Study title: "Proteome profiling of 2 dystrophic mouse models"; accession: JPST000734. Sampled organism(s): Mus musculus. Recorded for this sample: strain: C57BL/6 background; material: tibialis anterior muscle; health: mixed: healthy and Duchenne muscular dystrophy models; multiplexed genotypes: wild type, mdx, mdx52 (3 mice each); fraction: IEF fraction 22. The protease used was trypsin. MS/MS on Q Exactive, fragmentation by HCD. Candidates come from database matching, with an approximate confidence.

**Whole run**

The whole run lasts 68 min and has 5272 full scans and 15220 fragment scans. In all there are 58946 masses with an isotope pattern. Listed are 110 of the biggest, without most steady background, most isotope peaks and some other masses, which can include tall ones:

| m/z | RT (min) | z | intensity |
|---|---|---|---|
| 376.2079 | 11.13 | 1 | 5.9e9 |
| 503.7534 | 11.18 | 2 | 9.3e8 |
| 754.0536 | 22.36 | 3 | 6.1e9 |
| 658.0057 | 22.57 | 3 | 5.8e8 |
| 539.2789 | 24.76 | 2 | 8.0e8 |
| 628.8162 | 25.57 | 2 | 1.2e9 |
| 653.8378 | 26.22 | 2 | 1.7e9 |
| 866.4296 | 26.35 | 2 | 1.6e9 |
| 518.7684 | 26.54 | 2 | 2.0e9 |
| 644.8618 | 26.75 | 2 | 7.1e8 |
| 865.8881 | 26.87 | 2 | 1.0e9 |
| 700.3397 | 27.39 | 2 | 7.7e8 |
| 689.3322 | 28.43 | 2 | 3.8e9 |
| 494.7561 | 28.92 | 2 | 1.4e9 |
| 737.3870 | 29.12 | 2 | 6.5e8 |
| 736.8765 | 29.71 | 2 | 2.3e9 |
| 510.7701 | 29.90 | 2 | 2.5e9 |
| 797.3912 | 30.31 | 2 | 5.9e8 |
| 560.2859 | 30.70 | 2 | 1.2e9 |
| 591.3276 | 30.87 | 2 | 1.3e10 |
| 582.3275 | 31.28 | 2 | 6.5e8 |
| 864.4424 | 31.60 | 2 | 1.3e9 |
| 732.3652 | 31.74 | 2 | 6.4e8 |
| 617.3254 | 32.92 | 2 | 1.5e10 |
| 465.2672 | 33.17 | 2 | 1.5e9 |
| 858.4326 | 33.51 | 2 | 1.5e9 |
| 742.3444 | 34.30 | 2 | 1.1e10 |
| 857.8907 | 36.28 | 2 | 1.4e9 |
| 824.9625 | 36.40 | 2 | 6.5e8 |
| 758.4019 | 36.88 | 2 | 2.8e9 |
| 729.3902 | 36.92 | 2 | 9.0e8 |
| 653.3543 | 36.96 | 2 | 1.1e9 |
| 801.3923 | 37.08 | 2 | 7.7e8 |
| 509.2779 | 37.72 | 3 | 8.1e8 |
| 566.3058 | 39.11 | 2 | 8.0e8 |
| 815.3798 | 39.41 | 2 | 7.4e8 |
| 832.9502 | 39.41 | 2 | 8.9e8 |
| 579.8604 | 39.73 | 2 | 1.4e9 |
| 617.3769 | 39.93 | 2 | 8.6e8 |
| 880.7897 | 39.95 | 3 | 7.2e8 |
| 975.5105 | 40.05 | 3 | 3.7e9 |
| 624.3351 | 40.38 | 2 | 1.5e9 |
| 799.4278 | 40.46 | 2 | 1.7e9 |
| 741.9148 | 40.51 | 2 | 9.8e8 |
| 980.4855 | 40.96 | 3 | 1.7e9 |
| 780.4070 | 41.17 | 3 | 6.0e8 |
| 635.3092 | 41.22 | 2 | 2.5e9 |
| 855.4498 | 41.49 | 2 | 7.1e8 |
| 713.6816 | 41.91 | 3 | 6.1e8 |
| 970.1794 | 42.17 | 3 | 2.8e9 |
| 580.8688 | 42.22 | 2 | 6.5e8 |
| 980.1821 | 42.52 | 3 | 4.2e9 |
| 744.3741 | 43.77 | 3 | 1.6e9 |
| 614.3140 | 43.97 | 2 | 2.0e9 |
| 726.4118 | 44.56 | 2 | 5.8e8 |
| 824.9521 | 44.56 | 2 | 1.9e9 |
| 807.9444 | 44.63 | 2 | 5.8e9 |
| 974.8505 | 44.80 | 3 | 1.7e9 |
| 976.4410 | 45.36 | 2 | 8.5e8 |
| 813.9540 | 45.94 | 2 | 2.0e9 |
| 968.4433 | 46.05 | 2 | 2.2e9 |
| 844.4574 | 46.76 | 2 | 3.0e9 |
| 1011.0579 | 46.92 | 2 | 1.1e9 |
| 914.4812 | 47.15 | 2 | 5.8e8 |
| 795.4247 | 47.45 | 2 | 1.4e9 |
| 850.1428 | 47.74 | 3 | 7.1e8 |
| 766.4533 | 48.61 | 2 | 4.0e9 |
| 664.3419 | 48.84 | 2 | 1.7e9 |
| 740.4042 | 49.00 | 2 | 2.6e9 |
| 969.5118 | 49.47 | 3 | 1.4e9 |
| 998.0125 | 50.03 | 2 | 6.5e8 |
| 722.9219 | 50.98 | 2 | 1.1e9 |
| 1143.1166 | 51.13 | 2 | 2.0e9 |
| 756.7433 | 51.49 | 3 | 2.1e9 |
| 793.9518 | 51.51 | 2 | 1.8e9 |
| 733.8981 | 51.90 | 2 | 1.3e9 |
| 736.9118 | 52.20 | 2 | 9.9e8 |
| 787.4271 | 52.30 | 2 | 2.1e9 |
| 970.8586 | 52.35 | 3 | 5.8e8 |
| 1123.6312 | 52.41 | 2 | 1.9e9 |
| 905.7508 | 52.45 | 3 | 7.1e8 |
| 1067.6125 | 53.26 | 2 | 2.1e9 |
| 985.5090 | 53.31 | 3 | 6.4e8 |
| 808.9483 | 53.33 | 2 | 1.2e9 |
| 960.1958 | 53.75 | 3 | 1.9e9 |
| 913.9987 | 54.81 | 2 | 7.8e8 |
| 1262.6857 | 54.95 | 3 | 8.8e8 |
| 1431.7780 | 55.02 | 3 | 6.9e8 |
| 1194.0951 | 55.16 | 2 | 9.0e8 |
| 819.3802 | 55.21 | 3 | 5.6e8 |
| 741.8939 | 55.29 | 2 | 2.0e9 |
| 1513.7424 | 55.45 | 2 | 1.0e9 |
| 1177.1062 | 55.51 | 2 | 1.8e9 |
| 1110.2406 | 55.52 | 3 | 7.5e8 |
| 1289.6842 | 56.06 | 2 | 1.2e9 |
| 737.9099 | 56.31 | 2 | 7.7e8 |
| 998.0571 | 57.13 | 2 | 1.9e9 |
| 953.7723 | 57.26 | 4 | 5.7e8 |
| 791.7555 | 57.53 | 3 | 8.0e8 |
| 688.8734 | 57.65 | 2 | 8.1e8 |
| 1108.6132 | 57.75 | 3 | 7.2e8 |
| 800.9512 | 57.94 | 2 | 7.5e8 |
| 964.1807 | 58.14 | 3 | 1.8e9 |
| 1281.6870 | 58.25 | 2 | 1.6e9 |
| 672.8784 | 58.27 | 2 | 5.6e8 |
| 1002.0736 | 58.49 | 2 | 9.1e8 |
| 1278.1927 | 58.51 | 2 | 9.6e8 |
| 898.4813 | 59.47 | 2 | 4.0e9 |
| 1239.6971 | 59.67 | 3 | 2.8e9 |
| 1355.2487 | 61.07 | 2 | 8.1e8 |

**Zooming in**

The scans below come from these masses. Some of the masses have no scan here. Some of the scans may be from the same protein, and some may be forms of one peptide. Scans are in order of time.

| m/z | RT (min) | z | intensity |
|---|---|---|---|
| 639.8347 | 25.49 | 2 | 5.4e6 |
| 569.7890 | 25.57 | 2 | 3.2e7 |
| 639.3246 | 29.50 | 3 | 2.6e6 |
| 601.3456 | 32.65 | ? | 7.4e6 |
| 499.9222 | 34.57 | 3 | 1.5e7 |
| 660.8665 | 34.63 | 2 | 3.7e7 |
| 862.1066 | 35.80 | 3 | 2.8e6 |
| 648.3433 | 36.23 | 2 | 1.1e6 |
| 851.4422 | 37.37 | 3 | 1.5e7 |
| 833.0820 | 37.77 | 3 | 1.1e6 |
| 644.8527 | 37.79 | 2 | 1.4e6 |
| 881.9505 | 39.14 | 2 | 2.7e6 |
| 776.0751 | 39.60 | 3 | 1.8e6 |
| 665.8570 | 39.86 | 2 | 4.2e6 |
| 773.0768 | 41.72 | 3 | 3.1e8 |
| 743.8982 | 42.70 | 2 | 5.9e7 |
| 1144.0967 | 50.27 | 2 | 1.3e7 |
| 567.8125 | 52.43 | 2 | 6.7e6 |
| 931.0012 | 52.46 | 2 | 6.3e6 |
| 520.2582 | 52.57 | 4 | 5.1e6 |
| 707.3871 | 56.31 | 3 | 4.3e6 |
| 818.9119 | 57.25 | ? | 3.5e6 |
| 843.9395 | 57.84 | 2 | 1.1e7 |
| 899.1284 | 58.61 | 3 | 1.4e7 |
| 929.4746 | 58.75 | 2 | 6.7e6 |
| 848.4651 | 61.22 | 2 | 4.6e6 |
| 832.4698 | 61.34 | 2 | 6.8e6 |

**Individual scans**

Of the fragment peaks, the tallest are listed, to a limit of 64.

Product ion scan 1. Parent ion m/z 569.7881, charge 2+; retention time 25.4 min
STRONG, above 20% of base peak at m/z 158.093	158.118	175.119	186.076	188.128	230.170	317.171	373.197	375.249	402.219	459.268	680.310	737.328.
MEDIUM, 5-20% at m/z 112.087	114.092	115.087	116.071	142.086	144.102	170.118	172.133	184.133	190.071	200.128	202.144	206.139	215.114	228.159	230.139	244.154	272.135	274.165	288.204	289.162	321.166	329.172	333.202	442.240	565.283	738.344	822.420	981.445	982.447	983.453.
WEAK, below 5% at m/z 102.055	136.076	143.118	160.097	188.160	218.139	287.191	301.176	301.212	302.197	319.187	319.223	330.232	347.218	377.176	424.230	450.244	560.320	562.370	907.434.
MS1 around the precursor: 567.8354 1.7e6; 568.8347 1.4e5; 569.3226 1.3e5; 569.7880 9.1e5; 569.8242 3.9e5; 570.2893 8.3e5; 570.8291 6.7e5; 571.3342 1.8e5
Labelled peaks:
  112.087 R-NH3 immonium
  136.076 Y immonium
  158.093 y1-NH3+
  175.119 y1+
  215.114 y2-NH3+
  230.139 y5++
  230.170 intact tag
  272.135 y3-NH3+
  287.191 b1+
  289.162 y3+
  402.219 b2+
  442.240 y5-NH3+
  459.268 y5+
  565.283 b3+
  680.310 b4+
  737.328 b5+
  907.434 b7+
Call: [TMT6plex]-GDYDGIGGR, probability 99%

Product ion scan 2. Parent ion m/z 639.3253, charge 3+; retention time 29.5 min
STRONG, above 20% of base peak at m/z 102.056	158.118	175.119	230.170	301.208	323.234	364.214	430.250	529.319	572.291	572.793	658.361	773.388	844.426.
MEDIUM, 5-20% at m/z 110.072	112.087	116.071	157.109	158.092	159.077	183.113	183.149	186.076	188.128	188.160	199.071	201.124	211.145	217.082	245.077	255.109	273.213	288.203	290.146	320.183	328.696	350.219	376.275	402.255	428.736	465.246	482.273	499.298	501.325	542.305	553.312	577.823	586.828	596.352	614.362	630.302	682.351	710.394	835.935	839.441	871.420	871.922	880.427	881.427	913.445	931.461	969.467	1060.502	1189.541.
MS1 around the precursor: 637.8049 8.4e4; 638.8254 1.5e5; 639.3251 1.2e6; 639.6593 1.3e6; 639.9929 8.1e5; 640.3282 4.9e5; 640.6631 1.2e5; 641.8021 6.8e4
Labelled peaks:
  102.056 E immonium
  112.087 R-NH3 immonium
  157.109 y1-H2O+
  158.092 y1-NH3+
  159.077 int. AS
  175.119 y1+
  183.149 int. PL-CO
  199.071 int. SE-H2O
  211.145 int. PL
  217.082 int. SE
  230.170 intact tag
  245.077 int. ED
  273.213 a1+
  290.146 y2+
  301.208 b1+
  320.183 y5-NH3++
  328.696 y5++
  364.214 y6++
  402.255 a2+
  428.736 y7++
  430.250 b2+
  482.273 int. PLRD
  501.325 a3+
  529.319 b3+
  542.305 y4-NH3+
  572.291 y10++
  572.793 y10++ isotope
  658.361 b4+
  710.394 y6-NH3+
  773.388 b5+
  839.441 y7-NH3+
  844.426 b6+
  871.420 b14++
  871.922 b14++ isotope
  913.445 b7-H2O+
  931.461 b7+
  1060.502 b8+
  1189.541 b9+
Call: [TMT6plex]-AEVEDASEEAPLRDR, probability 99%

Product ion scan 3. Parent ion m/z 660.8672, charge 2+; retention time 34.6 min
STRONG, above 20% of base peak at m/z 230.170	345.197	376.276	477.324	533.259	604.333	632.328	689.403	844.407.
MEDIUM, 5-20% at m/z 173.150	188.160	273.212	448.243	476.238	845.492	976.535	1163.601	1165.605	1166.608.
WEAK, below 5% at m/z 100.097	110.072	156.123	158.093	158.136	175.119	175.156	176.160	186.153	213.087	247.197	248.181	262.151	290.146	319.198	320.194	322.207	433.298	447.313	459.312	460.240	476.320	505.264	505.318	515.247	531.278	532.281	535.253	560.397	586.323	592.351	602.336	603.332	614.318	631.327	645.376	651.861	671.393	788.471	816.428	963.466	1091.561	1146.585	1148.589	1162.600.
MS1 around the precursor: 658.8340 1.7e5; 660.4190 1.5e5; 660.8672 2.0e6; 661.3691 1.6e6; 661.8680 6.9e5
Labelled peaks:
  213.087 int. PD
  230.170 intact tag
  345.197 b1+
  376.276 y1+
  448.243 a2+
  459.312 y2-H2O+
  476.238 b2+
  477.324 y2+
  505.264 a3+
  515.247 b3-H2O+
  533.259 b3+
  592.351 y3+
  604.333 a4+
  614.318 b4-H2O+
  632.328 b4+
  651.861 p-H2O++
  671.393 y4-H2O+
  689.403 y4+
  788.471 y5+
  844.407 b6+
  845.492 y6+
  976.535 y7+
Call: [TMT6plex]-DMGVPDTK[TMT6plex], probability 99%

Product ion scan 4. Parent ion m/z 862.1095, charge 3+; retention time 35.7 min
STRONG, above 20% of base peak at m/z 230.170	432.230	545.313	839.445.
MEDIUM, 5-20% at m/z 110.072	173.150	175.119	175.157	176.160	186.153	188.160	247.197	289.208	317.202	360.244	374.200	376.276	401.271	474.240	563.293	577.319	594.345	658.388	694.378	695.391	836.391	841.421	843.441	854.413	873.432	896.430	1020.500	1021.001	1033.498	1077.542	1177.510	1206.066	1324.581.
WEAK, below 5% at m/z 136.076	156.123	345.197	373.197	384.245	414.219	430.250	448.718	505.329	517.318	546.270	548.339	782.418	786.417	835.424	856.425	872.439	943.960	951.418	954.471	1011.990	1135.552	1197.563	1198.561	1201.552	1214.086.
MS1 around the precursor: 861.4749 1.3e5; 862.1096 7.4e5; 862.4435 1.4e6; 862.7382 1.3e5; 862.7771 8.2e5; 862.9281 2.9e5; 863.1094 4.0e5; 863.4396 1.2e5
Labelled peaks:
  230.170 intact tag
  289.208 a1+
  317.202 b1+
  376.276 y1+
  414.219 b2-H2O+
  432.230 b2+
  517.318 a3+
  545.313 b3+
  577.319 y2-NH3+
  594.345 y2+
  694.378 b9++
  695.391 y3+
  782.418 y4+
  786.417 b6+
  835.424 y10++
  839.445 y5+
  843.441 int. PGSEK[TMT6plex]D
  856.425 p-NH3+++
  873.432 b12++
  954.471 y6+
  1011.990 y14-NH3++
  1020.500 y14++
  1021.001 y14++ isotope
  1197.563 y8+
  1198.561 y8+ isotope
Call: [TMT6plex]-SDLPGSEK[TMT6plex]DNEDGSTW[Dioxidation]K[TMT6plex], probability 90%

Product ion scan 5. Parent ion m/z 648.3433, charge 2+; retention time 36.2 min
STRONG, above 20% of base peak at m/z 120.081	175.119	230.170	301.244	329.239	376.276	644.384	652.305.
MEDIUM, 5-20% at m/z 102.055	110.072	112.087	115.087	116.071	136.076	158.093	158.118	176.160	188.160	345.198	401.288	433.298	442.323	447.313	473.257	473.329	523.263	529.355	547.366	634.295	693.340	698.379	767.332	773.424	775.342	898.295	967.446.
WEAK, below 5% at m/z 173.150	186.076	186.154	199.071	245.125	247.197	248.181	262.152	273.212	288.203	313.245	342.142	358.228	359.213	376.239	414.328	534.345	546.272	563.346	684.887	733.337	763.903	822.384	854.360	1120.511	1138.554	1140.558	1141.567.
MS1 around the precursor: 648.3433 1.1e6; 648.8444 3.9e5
Labelled peaks:
  102.055 E immonium
  112.087 R-NH3 immonium
  120.081 F immonium
  158.093 y1-NH3+
  175.119 y1+
  230.170 intact tag
  245.125 y2-NH3+
  262.152 y2+
  301.244 a1+
  329.239 b1+
  414.328 a2+
  442.323 b2+
  523.263 y4+
  529.355 b3+
  634.295 y5-H2O+
  644.384 b4+
  652.305 y5+
  767.332 y6+
  773.424 b5+
  854.360 y7+
  967.446 y8+
Call: [TMT6plex]-VISN[Deamidated]EFNSR, probability 99%

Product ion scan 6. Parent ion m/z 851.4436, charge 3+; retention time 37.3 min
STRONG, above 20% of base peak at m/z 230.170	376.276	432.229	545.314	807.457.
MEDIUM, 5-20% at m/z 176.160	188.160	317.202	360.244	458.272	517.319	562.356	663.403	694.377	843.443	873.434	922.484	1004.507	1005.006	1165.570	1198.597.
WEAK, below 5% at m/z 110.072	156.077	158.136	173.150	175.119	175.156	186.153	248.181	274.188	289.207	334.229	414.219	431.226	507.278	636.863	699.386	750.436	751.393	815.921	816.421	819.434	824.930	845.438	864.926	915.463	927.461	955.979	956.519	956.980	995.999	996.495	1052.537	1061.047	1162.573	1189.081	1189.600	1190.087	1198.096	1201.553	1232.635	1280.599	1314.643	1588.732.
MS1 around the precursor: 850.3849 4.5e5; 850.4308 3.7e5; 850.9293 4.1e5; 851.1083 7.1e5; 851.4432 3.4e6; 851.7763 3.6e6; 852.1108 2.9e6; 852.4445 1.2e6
Against scan 4, the neutral mass is about 32.00 Da lighter. Shared peaks include that scan's b1+, b2+, b3+, b9++, b12++ and y1+. Shifted by that mass: that scan's y2+ to 562.356, y3+ to 663.403, y4+ to 750.436, y5+ to 807.457, y6+ to 922.484.
Labelled peaks:
  230.170 intact tag
  289.207 a1+
  317.202 b1+
  376.276 y1+
  414.219 b2-H2O+
  432.229 b2+
  517.319 a3+
  545.314 b3+
  562.356 y2+
  636.863 b8++
  663.403 y3+
  694.377 b9++
  699.386 b5+
  750.436 y4+
  751.393 b10++
  807.457 y5+
  815.921 b11++
  816.421 b11++ isotope
  819.434 y10++
  843.443 int. PGSEK[TMT6plex]D
  845.438 p-H2O+++
  864.926 b12-NH3++
  873.434 b12++
  915.463 b7+
  922.484 y6+
  927.461 y12++
  955.979 y13++
  1004.507 y14++
  1005.006 y14++ isotope
  1052.537 y15-NH3++
  1061.047 y15++
  1165.570 y8+
  1280.599 y9+
Call: [TMT6plex]-SDLPGSEK[TMT6plex]DNEDGSTWK[TMT6plex], probability 99%

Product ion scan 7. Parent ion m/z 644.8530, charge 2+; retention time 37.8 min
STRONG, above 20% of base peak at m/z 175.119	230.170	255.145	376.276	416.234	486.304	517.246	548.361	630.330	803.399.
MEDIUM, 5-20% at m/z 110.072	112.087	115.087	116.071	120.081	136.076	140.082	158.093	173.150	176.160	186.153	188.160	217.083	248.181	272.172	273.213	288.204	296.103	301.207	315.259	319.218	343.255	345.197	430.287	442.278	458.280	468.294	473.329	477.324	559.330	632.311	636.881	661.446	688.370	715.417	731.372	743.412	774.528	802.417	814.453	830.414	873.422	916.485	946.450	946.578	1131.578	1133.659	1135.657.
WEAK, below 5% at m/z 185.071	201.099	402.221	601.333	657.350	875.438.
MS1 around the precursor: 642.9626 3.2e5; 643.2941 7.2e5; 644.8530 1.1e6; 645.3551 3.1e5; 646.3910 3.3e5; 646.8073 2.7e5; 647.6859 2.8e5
Labelled peaks:
  112.087 R-NH3 immonium
  158.093 y1-NH3+
  175.119 y1+
  230.170 intact tag
  255.145 y2-NH3+
  272.172 y2+
  315.259 a1+
  343.255 b1+
  430.287 b2+
  468.294 y4-H2O+
  486.304 y4+
  559.330 b3+
  601.333 y5+
  688.370 b4+
  803.399 b5+
  916.485 b6+
  946.450 y8+
Call: [TMT6plex]-ISEEDLTPR, probability 99%

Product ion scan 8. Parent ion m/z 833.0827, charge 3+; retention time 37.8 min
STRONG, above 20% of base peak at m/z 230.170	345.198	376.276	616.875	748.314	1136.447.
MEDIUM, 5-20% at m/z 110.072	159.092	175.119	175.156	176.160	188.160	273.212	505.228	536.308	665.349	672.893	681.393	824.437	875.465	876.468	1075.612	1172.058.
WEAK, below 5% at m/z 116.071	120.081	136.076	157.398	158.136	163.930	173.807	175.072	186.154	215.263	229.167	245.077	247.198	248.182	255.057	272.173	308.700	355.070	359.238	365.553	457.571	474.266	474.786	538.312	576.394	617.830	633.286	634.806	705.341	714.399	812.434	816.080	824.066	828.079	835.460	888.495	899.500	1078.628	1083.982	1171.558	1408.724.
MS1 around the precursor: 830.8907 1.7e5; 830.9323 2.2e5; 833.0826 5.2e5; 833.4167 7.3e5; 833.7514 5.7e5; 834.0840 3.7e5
Labelled peaks:
  159.092 W immonium
  230.170 intact tag
  245.077 int. DE
  345.198 b1+
  376.276 y1+
  505.228 b2+
  536.308 y2+
  616.875 y6++
  633.286 b3+
  665.349 y3+
  681.393 y7++
  748.314 b4+
  875.465 y10++
  1136.447 b7+
Call: [TMT6plex]-DC[Carbamidomethyl]QDWSDEPIK[TMT6plex]EC[Carbamidomethyl]K[TMT6plex], probability 99%

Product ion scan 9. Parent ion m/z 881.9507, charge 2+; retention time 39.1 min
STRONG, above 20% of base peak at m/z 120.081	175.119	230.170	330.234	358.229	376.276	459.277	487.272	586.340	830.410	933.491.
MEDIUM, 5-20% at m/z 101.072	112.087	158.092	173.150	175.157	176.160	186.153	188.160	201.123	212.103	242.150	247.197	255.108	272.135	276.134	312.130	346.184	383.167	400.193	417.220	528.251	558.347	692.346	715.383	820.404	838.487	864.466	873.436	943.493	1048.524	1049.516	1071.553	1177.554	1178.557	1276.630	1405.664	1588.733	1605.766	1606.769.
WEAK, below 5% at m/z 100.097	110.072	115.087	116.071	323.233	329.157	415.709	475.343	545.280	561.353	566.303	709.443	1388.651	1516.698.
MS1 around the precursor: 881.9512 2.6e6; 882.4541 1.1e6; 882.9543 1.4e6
Labelled peaks:
  101.072 Q immonium
  112.087 R-NH3 immonium
  120.081 F immonium
  158.092 y1-NH3+
  175.119 y1+
  230.170 intact tag
  242.150 int. LQ
  272.135 y2-NH3+
  276.134 int. QF
  329.157 y3-NH3+
  330.234 a1+
  346.184 y3+
  358.229 b1+
  400.193 y4-NH3+
  417.220 y4+
  459.277 a2+
  487.272 b2+
  528.251 y5-NH3+
  545.280 y5+
  558.347 a3+
  586.340 b3+
  692.346 y6+
  715.383 b4+
  820.404 y7+
  830.410 b5+
  873.436 p-NH3++
  933.491 y8+
  943.493 b6+
  1048.524 y9+
  1071.553 b7+
  1177.554 y10+
  1178.557 y10+ isotope
  1276.630 y11+
  1388.651 y12-NH3+
  1405.664 y12+
Call: [TMT6plex]-QEVEDLQFQAGNR, probability 99%

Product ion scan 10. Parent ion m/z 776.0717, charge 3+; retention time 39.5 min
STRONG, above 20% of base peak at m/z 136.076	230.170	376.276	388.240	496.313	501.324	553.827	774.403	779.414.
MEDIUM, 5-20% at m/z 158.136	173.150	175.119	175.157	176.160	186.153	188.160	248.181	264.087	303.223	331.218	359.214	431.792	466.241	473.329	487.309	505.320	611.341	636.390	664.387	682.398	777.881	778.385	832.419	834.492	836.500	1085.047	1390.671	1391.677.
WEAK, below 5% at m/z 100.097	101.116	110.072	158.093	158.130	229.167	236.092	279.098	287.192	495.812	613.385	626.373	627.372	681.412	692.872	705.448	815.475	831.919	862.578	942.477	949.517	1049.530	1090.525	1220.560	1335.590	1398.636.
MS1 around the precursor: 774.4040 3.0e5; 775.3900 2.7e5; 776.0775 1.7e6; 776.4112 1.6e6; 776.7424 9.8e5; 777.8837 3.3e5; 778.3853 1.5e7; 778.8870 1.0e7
Labelled peaks:
  136.076 Y immonium
  230.170 intact tag
  279.098 int. YN[Deamidated]
  303.223 a1+
  331.218 b1+
  376.276 y1+
  388.240 b2+
  431.792 y3++
  473.329 a3+
  487.309 y2-H2O+
  496.313 y4++
  501.324 b3+
  505.320 y2+
  553.827 y5++
  611.341 y6++
  636.390 a4+
  664.387 b4+
  692.872 y7++
  774.403 y8++
  779.414 b5+
  831.919 y9++
  832.419 y9++ isotope
  862.578 y3+
  942.477 b6+
  1220.560 b8+
  1335.590 b9+
Call: [TMT6plex]-TGLYN[Deamidated]YYDDEK[TMT6plex]EK[TMT6plex], probability 99%

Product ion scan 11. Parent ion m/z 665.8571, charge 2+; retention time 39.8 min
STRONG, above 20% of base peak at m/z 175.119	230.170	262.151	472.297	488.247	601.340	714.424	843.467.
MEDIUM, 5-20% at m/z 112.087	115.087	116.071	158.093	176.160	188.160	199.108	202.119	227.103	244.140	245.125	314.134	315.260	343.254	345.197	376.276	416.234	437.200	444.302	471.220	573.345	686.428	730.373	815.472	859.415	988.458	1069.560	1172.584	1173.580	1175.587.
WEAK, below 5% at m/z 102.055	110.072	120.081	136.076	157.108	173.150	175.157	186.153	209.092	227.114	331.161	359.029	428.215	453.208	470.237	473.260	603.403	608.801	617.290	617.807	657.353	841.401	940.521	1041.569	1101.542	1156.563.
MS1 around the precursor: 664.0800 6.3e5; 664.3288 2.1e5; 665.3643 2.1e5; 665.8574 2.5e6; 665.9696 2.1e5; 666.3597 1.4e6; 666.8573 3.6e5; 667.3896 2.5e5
Labelled peaks:
  102.055 E immonium
  112.087 R-NH3 immonium
  157.108 y1-H2O+
  158.093 y1-NH3+
  175.119 y1+
  199.108 int. EP-CO
  209.092 int. EP-H2O
  227.103 int. EP
  230.170 intact tag
  244.140 y2-H2O+
  245.125 y2-NH3+
  262.151 y2+
  314.134 int. PES
  315.260 a1+
  343.254 b1+
  444.302 a2+
  470.237 y4-H2O+
  471.220 y4-NH3+
  472.297 b2+
  488.247 y4+
  573.345 a3+
  601.340 b3+
  617.290 y5+
  686.428 a4+
  714.424 b4+
  730.373 y6+
  815.472 a5+
  841.401 y7-H2O+
  843.467 b5+
  859.415 y7+
  940.521 b6+
  988.458 y8+
  1041.569 a7+
  1069.560 b7+
Call: [TMT6plex]-LEELEPESR, probability 99%

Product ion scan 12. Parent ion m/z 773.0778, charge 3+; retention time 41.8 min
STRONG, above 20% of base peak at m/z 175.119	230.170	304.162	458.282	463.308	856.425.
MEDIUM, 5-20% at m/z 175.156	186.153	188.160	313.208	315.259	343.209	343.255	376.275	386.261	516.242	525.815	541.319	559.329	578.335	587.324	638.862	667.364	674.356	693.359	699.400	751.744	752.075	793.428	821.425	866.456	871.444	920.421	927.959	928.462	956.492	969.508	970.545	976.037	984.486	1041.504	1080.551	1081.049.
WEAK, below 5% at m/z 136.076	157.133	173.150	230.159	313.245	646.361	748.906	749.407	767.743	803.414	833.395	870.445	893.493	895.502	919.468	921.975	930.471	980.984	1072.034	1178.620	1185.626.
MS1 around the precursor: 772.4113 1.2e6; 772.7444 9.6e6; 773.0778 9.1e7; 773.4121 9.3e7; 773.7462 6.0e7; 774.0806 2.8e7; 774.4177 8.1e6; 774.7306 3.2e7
Labelled peaks:
  136.076 Y immonium
  230.170 intact tag
  315.259 a1+
  343.255 b1+
  376.275 y1+
  458.282 b2+
  463.308 y2+
  525.815 y5++
  559.329 a3+
  578.335 y3+
  587.324 b3+
  638.862 y7++
  646.361 a4+
  667.364 y8++
  674.356 b4+
  693.359 y4+
  748.906 y9++
  793.428 a5+
  803.414 b5-H2O+
  821.425 b5+
  870.445 b11++
  927.959 b12++
  928.462 b12++ isotope
  930.471 y12++
  956.492 a6+
  984.486 b6+
  1041.504 b7+
Call: [TMT6plex]-LDESFYGPEK[TMT6plex]DDSK[TMT6plex], probability 99%

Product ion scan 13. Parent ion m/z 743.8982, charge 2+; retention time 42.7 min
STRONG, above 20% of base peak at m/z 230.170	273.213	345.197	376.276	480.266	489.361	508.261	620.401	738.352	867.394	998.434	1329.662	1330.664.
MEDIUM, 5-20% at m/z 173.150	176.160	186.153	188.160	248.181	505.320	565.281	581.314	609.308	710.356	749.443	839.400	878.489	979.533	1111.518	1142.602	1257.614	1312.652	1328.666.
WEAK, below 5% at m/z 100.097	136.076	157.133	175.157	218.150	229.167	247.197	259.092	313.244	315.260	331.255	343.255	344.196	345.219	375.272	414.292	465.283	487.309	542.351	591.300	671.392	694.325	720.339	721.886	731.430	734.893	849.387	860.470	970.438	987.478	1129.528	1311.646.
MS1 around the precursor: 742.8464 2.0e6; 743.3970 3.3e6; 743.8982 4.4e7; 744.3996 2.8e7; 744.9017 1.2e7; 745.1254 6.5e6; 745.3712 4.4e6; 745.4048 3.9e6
Labelled peaks:
  136.076 Y immonium
  230.170 intact tag
  259.092 int. EE
  345.197 b1+
  376.276 y1+
  480.266 a2+
  489.361 y2+
  508.261 b2+
  581.314 a3+
  591.300 b3-H2O+
  609.308 b3+
  620.401 y3+
  710.356 a4+
  720.339 b4-H2O+
  731.430 y4-H2O+
  734.893 p-H2O++
  738.352 b4+
  749.443 y4+
  839.400 a5+
  849.387 b5-H2O+
  860.470 y5-H2O+
  867.394 b5+
  878.489 y5+
  970.438 a6+
  979.533 y6+
  998.434 b6+
  1111.518 b7+
  1142.602 y7+
Call: [TMT6plex]-DYTEEMLK[TMT6plex], probability 99%

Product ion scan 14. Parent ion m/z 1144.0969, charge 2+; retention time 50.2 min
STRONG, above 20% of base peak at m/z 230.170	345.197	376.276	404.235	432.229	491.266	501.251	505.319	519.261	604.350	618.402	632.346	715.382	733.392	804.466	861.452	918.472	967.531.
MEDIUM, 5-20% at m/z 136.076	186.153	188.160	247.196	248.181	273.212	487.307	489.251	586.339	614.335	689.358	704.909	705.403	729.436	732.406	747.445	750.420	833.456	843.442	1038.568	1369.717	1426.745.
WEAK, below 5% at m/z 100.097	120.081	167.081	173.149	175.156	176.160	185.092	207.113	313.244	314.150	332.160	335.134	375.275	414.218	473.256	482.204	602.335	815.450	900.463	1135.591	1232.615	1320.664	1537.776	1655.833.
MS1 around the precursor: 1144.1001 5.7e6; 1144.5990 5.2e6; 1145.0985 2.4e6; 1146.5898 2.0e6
Labelled peaks:
  120.081 F immonium
  136.076 Y immonium
  167.081 int. PS-H2O
  185.092 int. PS
  230.170 intact tag
  314.150 int. PSF-H2O
  332.160 int. PSF
  345.197 b1+
  376.276 y1+
  404.235 a2+
  414.218 b2-H2O+
  432.229 b2+
  487.307 y2-H2O+
  491.266 a3+
  501.251 b3-H2O+
  505.319 y2+
  519.261 b3+
  604.350 a4+
  614.335 b4-H2O+
  618.402 y3+
  632.346 b4+
  705.403 a5+
  715.382 b5-H2O+
  729.436 y4-H2O+
  733.392 b5+
  747.445 y4+
  804.466 y5+
  833.456 a6+
  843.442 b6-H2O+
  861.452 b6+
  900.463 b7-H2O+
  918.472 b7+
  967.531 y6+
  1038.568 y7+
  1135.591 p-NH3++
  1320.664 b11+
  1369.717 y10+
  1426.745 y11+
  1537.776 y12-NH3+
Call: [TMT6plex]-DSSITQGPSFAYGELEK[TMT6plex], probability 99%

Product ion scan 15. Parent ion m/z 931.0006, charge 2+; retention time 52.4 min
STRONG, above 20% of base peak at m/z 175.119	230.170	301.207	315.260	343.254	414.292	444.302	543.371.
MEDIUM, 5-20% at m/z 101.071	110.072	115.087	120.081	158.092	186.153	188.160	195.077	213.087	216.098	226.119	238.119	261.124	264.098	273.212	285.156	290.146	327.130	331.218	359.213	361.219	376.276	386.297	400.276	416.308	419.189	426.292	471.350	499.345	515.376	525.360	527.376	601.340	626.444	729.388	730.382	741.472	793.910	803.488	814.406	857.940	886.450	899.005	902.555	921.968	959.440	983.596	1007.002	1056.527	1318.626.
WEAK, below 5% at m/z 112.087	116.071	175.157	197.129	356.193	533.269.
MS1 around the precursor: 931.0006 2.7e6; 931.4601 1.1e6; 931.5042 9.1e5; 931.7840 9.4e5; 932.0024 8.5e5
Labelled peaks:
  101.071 Q immonium
  112.087 R-NH3 immonium
  158.092 y1-NH3+
  175.119 y1+
  230.170 intact tag
  290.146 y2+
  315.260 a1+
  343.254 b1+
  416.308 a2+
  419.189 y3+
  426.292 b2-H2O+
  444.302 b2+
  515.376 a3+
  525.360 b3-H2O+
  543.371 b3+
  803.488 b5+
  902.555 b6+
  959.440 y8+
  1318.626 y11+
Call: [TMT6plex]-LTVPYVPQVTDEDR, probability 99%

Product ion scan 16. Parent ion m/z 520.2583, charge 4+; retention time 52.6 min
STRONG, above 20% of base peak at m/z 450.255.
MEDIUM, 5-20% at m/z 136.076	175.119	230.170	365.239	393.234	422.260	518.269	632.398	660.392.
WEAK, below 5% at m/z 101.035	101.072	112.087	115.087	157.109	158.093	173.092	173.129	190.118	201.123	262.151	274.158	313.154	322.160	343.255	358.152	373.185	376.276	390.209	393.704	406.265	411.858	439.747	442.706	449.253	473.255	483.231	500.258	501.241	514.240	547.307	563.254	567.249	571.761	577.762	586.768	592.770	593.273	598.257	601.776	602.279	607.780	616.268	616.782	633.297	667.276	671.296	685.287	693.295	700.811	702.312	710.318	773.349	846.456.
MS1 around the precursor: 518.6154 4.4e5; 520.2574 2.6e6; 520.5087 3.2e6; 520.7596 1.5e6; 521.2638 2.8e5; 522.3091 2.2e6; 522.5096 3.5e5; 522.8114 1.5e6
Labelled peaks:
  101.072 Q immonium
  112.087 R-NH3 immonium
  136.076 Y immonium
  157.109 y1-H2O+
  158.093 y1-NH3+
  173.129 int. SI-CO
  175.119 y1+
  201.123 int. SI
  230.170 intact tag
  262.151 y2+
  365.239 a1+
  373.185 y3-NH3+
  390.209 y3+
  393.234 b1+
  422.260 a2+
  450.255 b2+
  500.258 y4-H2O+
  501.241 y4-NH3+
  518.269 y4+
  547.307 b3+
  567.249 y9++
  607.780 y10-H2O++
  616.782 y10++
  632.398 a4+
  660.392 b4+
  700.811 y12-H2O++
  846.456 b6+
Call: [TMT6plex]-YGPIADVSIVYDQQSR, carrying a calcium ion in place of two protons (+37.947 Da) at an undetermined site, probability 90%

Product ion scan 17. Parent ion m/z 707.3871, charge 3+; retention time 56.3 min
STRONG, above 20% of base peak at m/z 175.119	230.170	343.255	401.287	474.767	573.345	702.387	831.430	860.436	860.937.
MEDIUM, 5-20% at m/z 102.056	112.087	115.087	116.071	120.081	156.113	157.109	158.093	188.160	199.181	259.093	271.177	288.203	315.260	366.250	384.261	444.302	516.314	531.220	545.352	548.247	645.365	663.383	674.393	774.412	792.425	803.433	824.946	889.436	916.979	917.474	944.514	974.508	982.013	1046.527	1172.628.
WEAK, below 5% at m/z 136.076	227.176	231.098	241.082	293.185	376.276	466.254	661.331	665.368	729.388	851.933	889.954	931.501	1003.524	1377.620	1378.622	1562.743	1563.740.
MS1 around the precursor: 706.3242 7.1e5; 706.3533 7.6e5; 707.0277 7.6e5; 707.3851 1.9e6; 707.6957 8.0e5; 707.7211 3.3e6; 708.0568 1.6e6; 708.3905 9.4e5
Labelled peaks:
  102.056 E immonium
  112.087 R-NH3 immonium
  120.081 F immonium
  157.109 y1-H2O+
  158.093 y1-NH3+
  175.119 y1+
  199.181 int. LL-CO
  227.176 int. LL
  230.170 intact tag
  231.098 int. TE
  241.082 int. EE-H2O
  259.093 int. EE
  271.177 y2-NH3+
  288.203 y2+
  315.260 a1+
  343.255 b1+
  384.261 y3-NH3+
  401.287 y3+
  444.302 b2+
  466.254 y7-NH3++
  474.767 y7++
  516.314 y4+
  545.352 a3+
  548.247 int. DREF
  573.345 b3+
  645.365 y10++
  663.383 y5+
  674.393 a4+
  702.387 b4+
  729.388 b10++
  774.412 y12++
  792.425 y6+
  803.433 a5+
  831.430 b5+
  860.436 b12++
  860.937 b12++ isotope
  916.979 b13++
  917.474 b13++ isotope
  931.501 y7-NH3+
  944.514 b6+
  1046.527 y8-NH3+
  1172.628 b8+
Call: [TMT6plex]-LTEEELLDREFDLLR, probability 99%

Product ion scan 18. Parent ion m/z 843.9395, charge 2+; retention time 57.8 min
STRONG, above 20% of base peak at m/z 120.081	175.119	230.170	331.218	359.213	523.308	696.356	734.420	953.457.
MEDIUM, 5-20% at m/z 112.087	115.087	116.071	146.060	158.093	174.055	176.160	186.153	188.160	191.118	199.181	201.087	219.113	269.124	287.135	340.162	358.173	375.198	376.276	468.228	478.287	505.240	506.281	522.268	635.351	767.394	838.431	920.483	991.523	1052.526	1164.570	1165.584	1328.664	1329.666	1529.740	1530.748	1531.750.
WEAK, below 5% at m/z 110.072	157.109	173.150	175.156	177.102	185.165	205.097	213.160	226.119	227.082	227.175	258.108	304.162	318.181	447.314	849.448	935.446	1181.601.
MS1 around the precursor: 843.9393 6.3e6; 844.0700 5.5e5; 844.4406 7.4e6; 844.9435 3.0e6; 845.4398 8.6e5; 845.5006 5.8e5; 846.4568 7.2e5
Labelled peaks:
  112.087 R-NH3 immonium
  120.081 F immonium
  157.109 y1-H2O+
  158.093 y1-NH3+
  175.119 y1+
  185.165 int. VI-CO
  191.118 int. FA-CO
  201.087 int. AE
  213.160 int. VI
  219.113 int. FA
  230.170 intact tag
  258.108 int. AAD
  287.135 y2-NH3+
  304.162 y2+
  331.218 a1+
  358.173 y3-NH3+
  359.213 b1+
  375.198 y3+
  478.287 a2+
  505.240 y4-NH3+
  506.281 b2+
  522.268 y4+
  635.351 y5+
  696.356 b3+
  734.420 y6+
  767.394 b4+
  838.431 b5+
  849.448 y7+
  920.483 y8+
  935.446 b6-H2O+
  953.457 b6+
  991.523 y9+
  1052.526 b7+
  1164.570 y10-NH3+
  1181.601 y10+
  1328.664 y11+
  1329.666 y11+ isotope
Call: [TMT6plex]-EFW[Trp->Kynurenin]AADVIFAER, probability 90%

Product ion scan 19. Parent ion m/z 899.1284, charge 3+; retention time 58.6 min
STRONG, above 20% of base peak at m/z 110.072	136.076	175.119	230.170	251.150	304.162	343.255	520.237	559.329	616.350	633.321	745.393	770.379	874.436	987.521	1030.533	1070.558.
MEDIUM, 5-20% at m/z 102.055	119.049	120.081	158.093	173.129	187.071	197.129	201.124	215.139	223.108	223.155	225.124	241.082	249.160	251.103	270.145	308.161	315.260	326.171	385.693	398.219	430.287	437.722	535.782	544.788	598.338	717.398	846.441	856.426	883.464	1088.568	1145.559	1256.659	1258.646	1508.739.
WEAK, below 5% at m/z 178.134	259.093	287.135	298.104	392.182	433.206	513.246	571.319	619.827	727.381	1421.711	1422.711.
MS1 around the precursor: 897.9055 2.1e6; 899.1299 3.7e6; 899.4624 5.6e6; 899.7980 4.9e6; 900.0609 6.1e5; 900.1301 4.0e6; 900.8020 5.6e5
Labelled peaks:
  102.055 E immonium
  110.072 H immonium
  120.081 F immonium
  136.076 Y immonium
  158.093 y1-NH3+
  173.129 int. TV-CO
  175.119 y1+
  187.071 int. EG
  197.129 int. LT-H2O
  201.124 int. TV
  215.139 int. LT
  223.108 int. SY-CO
  223.155 int. LH-CO
  230.170 intact tag
  241.082 int. EE-H2O
  251.103 int. SY
  251.150 int. LH
  259.093 int. EE
  287.135 y2-NH3+
  304.162 y2+
  308.161 y5-H2O++
  315.260 a1+
  343.255 b1+
  385.693 y6++
  392.182 int. YID
  398.219 int. FLH
  430.287 b2+
  433.206 y3+
  513.246 int. DFLH
  520.237 y4+
  559.329 b3+
  598.338 b4-H2O+
  616.350 b4+
  633.321 y5+
  717.398 a5+
  727.381 b5-H2O+
  745.393 b5+
  770.379 y6+
  846.441 a6+
  856.426 b6-H2O+
  874.436 b6+
  883.464 y7+
  987.521 b7+
  1030.533 y8+
  1070.558 b8-H2O+
  1088.568 b8+
  1145.559 y9+
  1256.659 b10-H2O+
  1258.646 y10+
  1421.711 y11+
  1422.711 y11+ isotope
  1508.739 y12+
Call: [TMT6plex]-ISEGEELTVSYIDFLHLSEER, probability 99%

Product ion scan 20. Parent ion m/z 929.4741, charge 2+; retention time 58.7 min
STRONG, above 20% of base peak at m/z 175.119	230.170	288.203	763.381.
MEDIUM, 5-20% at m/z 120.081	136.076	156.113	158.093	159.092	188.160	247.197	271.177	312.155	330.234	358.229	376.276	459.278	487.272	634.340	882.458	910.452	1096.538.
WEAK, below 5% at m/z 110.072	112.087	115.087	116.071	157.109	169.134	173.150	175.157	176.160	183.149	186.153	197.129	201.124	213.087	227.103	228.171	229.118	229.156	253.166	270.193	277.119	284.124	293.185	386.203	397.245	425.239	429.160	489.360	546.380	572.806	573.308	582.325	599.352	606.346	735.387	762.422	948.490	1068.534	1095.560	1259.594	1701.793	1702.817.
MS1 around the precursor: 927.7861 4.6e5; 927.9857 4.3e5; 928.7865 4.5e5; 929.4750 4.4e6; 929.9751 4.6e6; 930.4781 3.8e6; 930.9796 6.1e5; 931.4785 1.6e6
Labelled peaks:
  112.087 R-NH3 immonium
  120.081 F immonium
  136.076 Y immonium
  157.109 y1-H2O+
  158.093 y1-NH3+
  159.092 W immonium
  169.134 int. PV-CO
  175.119 y1+
  197.129 int. PV
  201.124 int. DL-CO
  229.118 int. DL
  230.170 intact tag
  270.193 y2-H2O+
  271.177 y2-NH3+
  277.119 int. EF
  288.203 y2+
  312.155 int. PVD
  330.234 a1+
  358.229 b1+
  386.203 y3-NH3+
  425.239 int. PVDL
  459.278 a2+
  487.272 b2+
  582.325 y5-NH3+
  599.352 y5+
  606.346 a3+
  634.340 b3+
  735.387 a4+
  762.422 y6+
  763.381 b4+
  882.458 a5+
  910.452 b5+
  948.490 y7+
  1068.534 a6+
  1095.560 y8+
  1096.538 b6+
  1259.594 b7+
Call: [TMT6plex]-QEFEFWYPVDLR, probability 99%

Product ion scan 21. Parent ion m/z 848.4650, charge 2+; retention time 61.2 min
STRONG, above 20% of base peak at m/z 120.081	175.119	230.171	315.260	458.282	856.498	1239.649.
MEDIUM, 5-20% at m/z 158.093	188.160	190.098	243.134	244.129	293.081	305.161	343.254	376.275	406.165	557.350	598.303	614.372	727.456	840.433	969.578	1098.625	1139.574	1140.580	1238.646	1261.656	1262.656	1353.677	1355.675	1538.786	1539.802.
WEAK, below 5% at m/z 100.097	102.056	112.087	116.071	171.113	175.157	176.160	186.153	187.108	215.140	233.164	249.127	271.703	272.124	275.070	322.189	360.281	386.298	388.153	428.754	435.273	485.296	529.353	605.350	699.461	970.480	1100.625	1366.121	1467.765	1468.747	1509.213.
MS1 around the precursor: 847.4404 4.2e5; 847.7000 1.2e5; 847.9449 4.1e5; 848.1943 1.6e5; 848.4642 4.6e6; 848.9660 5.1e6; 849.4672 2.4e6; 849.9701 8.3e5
Labelled peaks:
  102.056 E immonium
  112.087 R-NH3 immonium
  120.081 F immonium
  158.093 y1-NH3+
  171.113 int. GL
  175.119 y1+
  215.140 int. LE-CO
  230.171 intact tag
  243.134 int. LE
  272.124 int. DVG
  275.070 int. EM[Dioxidation]-H2O
  293.081 int. EM[Dioxidation]
  305.161 y2-NH3+
  315.260 a1+
  322.189 y2+
  343.254 b1+
  388.153 int. LEM[Dioxidation]-H2O
  406.165 int. LEM[Dioxidation]
  435.273 y3+
  458.282 b2+
  529.353 a3+
  557.350 b3+
  598.303 y4+
  614.372 b4+
  699.461 a5+
  727.456 b5+
  840.433 y6+
  856.498 b6+
  969.578 b7+
  1098.625 b8+
  1139.574 y9+
  1140.580 y9+ isotope
  1238.646 y10+
  1261.656 b9+
  1262.656 b9+ isotope
  1353.677 y11+
Call: [TMT6plex]-LDVGLELEM[Dioxidation]LFR, probability 90%

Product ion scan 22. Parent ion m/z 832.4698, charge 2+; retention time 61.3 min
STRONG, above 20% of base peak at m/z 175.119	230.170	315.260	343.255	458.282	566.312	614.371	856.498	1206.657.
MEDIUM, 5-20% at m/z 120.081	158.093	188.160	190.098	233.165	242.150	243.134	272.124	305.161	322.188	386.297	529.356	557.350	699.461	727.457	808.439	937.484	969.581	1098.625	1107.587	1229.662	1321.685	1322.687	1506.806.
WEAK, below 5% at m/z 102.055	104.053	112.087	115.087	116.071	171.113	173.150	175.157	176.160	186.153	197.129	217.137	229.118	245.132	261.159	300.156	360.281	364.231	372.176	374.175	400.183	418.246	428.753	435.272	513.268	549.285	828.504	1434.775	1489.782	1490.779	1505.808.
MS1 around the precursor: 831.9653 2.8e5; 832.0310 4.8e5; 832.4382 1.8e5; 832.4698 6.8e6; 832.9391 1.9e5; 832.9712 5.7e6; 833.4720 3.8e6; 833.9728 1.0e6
Against scan 21, the neutral mass is about 31.99 Da lighter. Recurring here: scan 21's b4+, b5+, b6+, b7+, b8+, y1+, y2+ and y3+. Moved by the same mass: that scan's b9+ to 1229.662, y4+ to 566.312, y6+ to 808.439, y9+ to 1107.587, y10+ to 1206.657.
Labelled peaks:
  102.055 E immonium
  104.053 M immonium
  112.087 R-NH3 immonium
  120.081 F immonium
  158.093 y1-NH3+
  171.113 int. GL
  175.119 y1+
  217.137 int. ML-CO
  230.170 intact tag
  233.165 int. LF-CO
  243.134 int. LE
  245.132 int. ML
  261.159 int. LF
  272.124 int. DVG
  300.156 int. GLE
  305.161 y2-NH3+
  315.260 a1+
  322.188 y2+
  343.255 b1+
  372.176 int. ELE
  374.175 int. LEM
  418.246 y3-NH3+
  435.272 y3+
  458.282 b2+
  529.356 a3+
  549.285 y4-NH3+
  557.350 b3+
  566.312 y4+
  614.371 b4+
  699.461 a5+
  727.457 b5+
  808.439 y6+
  828.504 a6+
  856.498 b6+
  937.484 y7+
  969.581 b7+
  1098.625 b8+
  1107.587 y9+
  1206.657 y10+
  1229.662 b9+
  1321.685 y11+
  1322.687 y11+ isotope
Call: [TMT6plex]-LDVGLELEMLFR, probability 99%

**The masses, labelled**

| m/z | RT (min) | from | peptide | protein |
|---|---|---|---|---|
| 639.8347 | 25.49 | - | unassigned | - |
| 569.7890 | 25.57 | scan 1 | [TMT6plex]-GDYDGIGGR | Ddx3x |
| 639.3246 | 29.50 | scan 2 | [TMT6plex]-AEVEDASEEAPLRDR | Srl |
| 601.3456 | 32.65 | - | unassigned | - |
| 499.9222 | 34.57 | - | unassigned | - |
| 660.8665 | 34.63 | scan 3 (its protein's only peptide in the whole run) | [TMT6plex]-DMGVPDTK[TMT6plex] | Slc16a3 (rests on one peptide) |
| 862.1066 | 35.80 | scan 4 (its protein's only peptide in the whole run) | [TMT6plex]-SDLPGSEK[TMT6plex]DNEDGSTW[Dioxidation]K[TMT6plex] | Nherf2 (rests on one peptide) |
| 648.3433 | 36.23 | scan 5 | [TMT6plex]-VISN[Deamidated]EFNSR | Ube3a |
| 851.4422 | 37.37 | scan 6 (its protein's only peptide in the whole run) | [TMT6plex]-SDLPGSEK[TMT6plex]DNEDGSTWK[TMT6plex] | Nherf2 (rests on one peptide) |
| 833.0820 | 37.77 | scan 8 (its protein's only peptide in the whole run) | [TMT6plex]-DC[Carbamidomethyl]QDWSDEPIK[TMT6plex]EC[Carbamidomethyl]K[TMT6plex] | Ldlr (rests on one peptide) |
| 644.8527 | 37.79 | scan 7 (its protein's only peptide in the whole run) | [TMT6plex]-ISEEDLTPR | Fam13a (rests on one peptide) |
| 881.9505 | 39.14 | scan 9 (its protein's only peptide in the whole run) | [TMT6plex]-QEVEDLQFQAGNR | Ccdc69 (rests on one peptide) |
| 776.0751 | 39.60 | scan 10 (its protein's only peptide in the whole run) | [TMT6plex]-TGLYN[Deamidated]YYDDEK[TMT6plex]EK[TMT6plex] | Serpinh1 (rests on one peptide) |
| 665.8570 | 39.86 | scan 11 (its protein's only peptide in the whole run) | [TMT6plex]-LEELEPESR | Mrpl54 (rests on one peptide) |
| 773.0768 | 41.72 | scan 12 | [TMT6plex]-LDESFYGPEK[TMT6plex]DDSK[TMT6plex] | Cmya5 |
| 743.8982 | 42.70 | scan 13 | [TMT6plex]-DYTEEMLK[TMT6plex] | a variant or close relative of Cmya5 |
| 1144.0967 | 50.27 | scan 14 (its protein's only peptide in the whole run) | [TMT6plex]-DSSITQGPSFAYGELEK[TMT6plex] | Myh11 (rests on one peptide) |
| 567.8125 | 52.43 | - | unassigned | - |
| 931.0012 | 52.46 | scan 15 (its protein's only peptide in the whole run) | [TMT6plex]-LTVPYVPQVTDEDR | Efr3a (rests on one peptide) |
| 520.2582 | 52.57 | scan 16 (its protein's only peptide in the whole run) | [TMT6plex]-YGPIADVSIVYDQQSR + a calcium ion in place of two protons (+37.947 Da) (site open) | Tra2b (rests on one peptide) |
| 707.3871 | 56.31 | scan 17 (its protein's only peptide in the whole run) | [TMT6plex]-LTEEELLDREFDLLR | Bmp2k (rests on one peptide) |
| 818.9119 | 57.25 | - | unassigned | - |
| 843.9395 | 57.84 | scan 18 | [TMT6plex]-EFW[Trp->Kynurenin]AADVIFAER | Smyd1 |
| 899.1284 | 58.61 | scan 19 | [TMT6plex]-ISEGEELTVSYIDFLHLSEER | Smyd1 |
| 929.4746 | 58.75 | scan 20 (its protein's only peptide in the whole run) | [TMT6plex]-QEFEFWYPVDLR | Lars1 (rests on one peptide) |
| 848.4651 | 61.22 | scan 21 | [TMT6plex]-LDVGLELEM[Dioxidation]LFR | Srl |
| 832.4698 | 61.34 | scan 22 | [TMT6plex]-LDVGLELEMLFR | Srl |

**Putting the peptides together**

- Scans 2, 21 and 22: 2 peptides of Sarcalumenin (Srl, Q7TQ48). These scans cover residues 20-34 and 229-240 of its 472 residues.
- Scans 12 and 13: 2 peptides of Cardiomyopathy-associated protein 5 (Cmya5, Q70KF4) or of its close relatives.
- Scans 18 and 19: 2 peptides of Histone-lysine N-methyltransferase Smyd1 (Smyd1, P97443). These scans cover residues 26-37 and 242-262 of its 490 residues.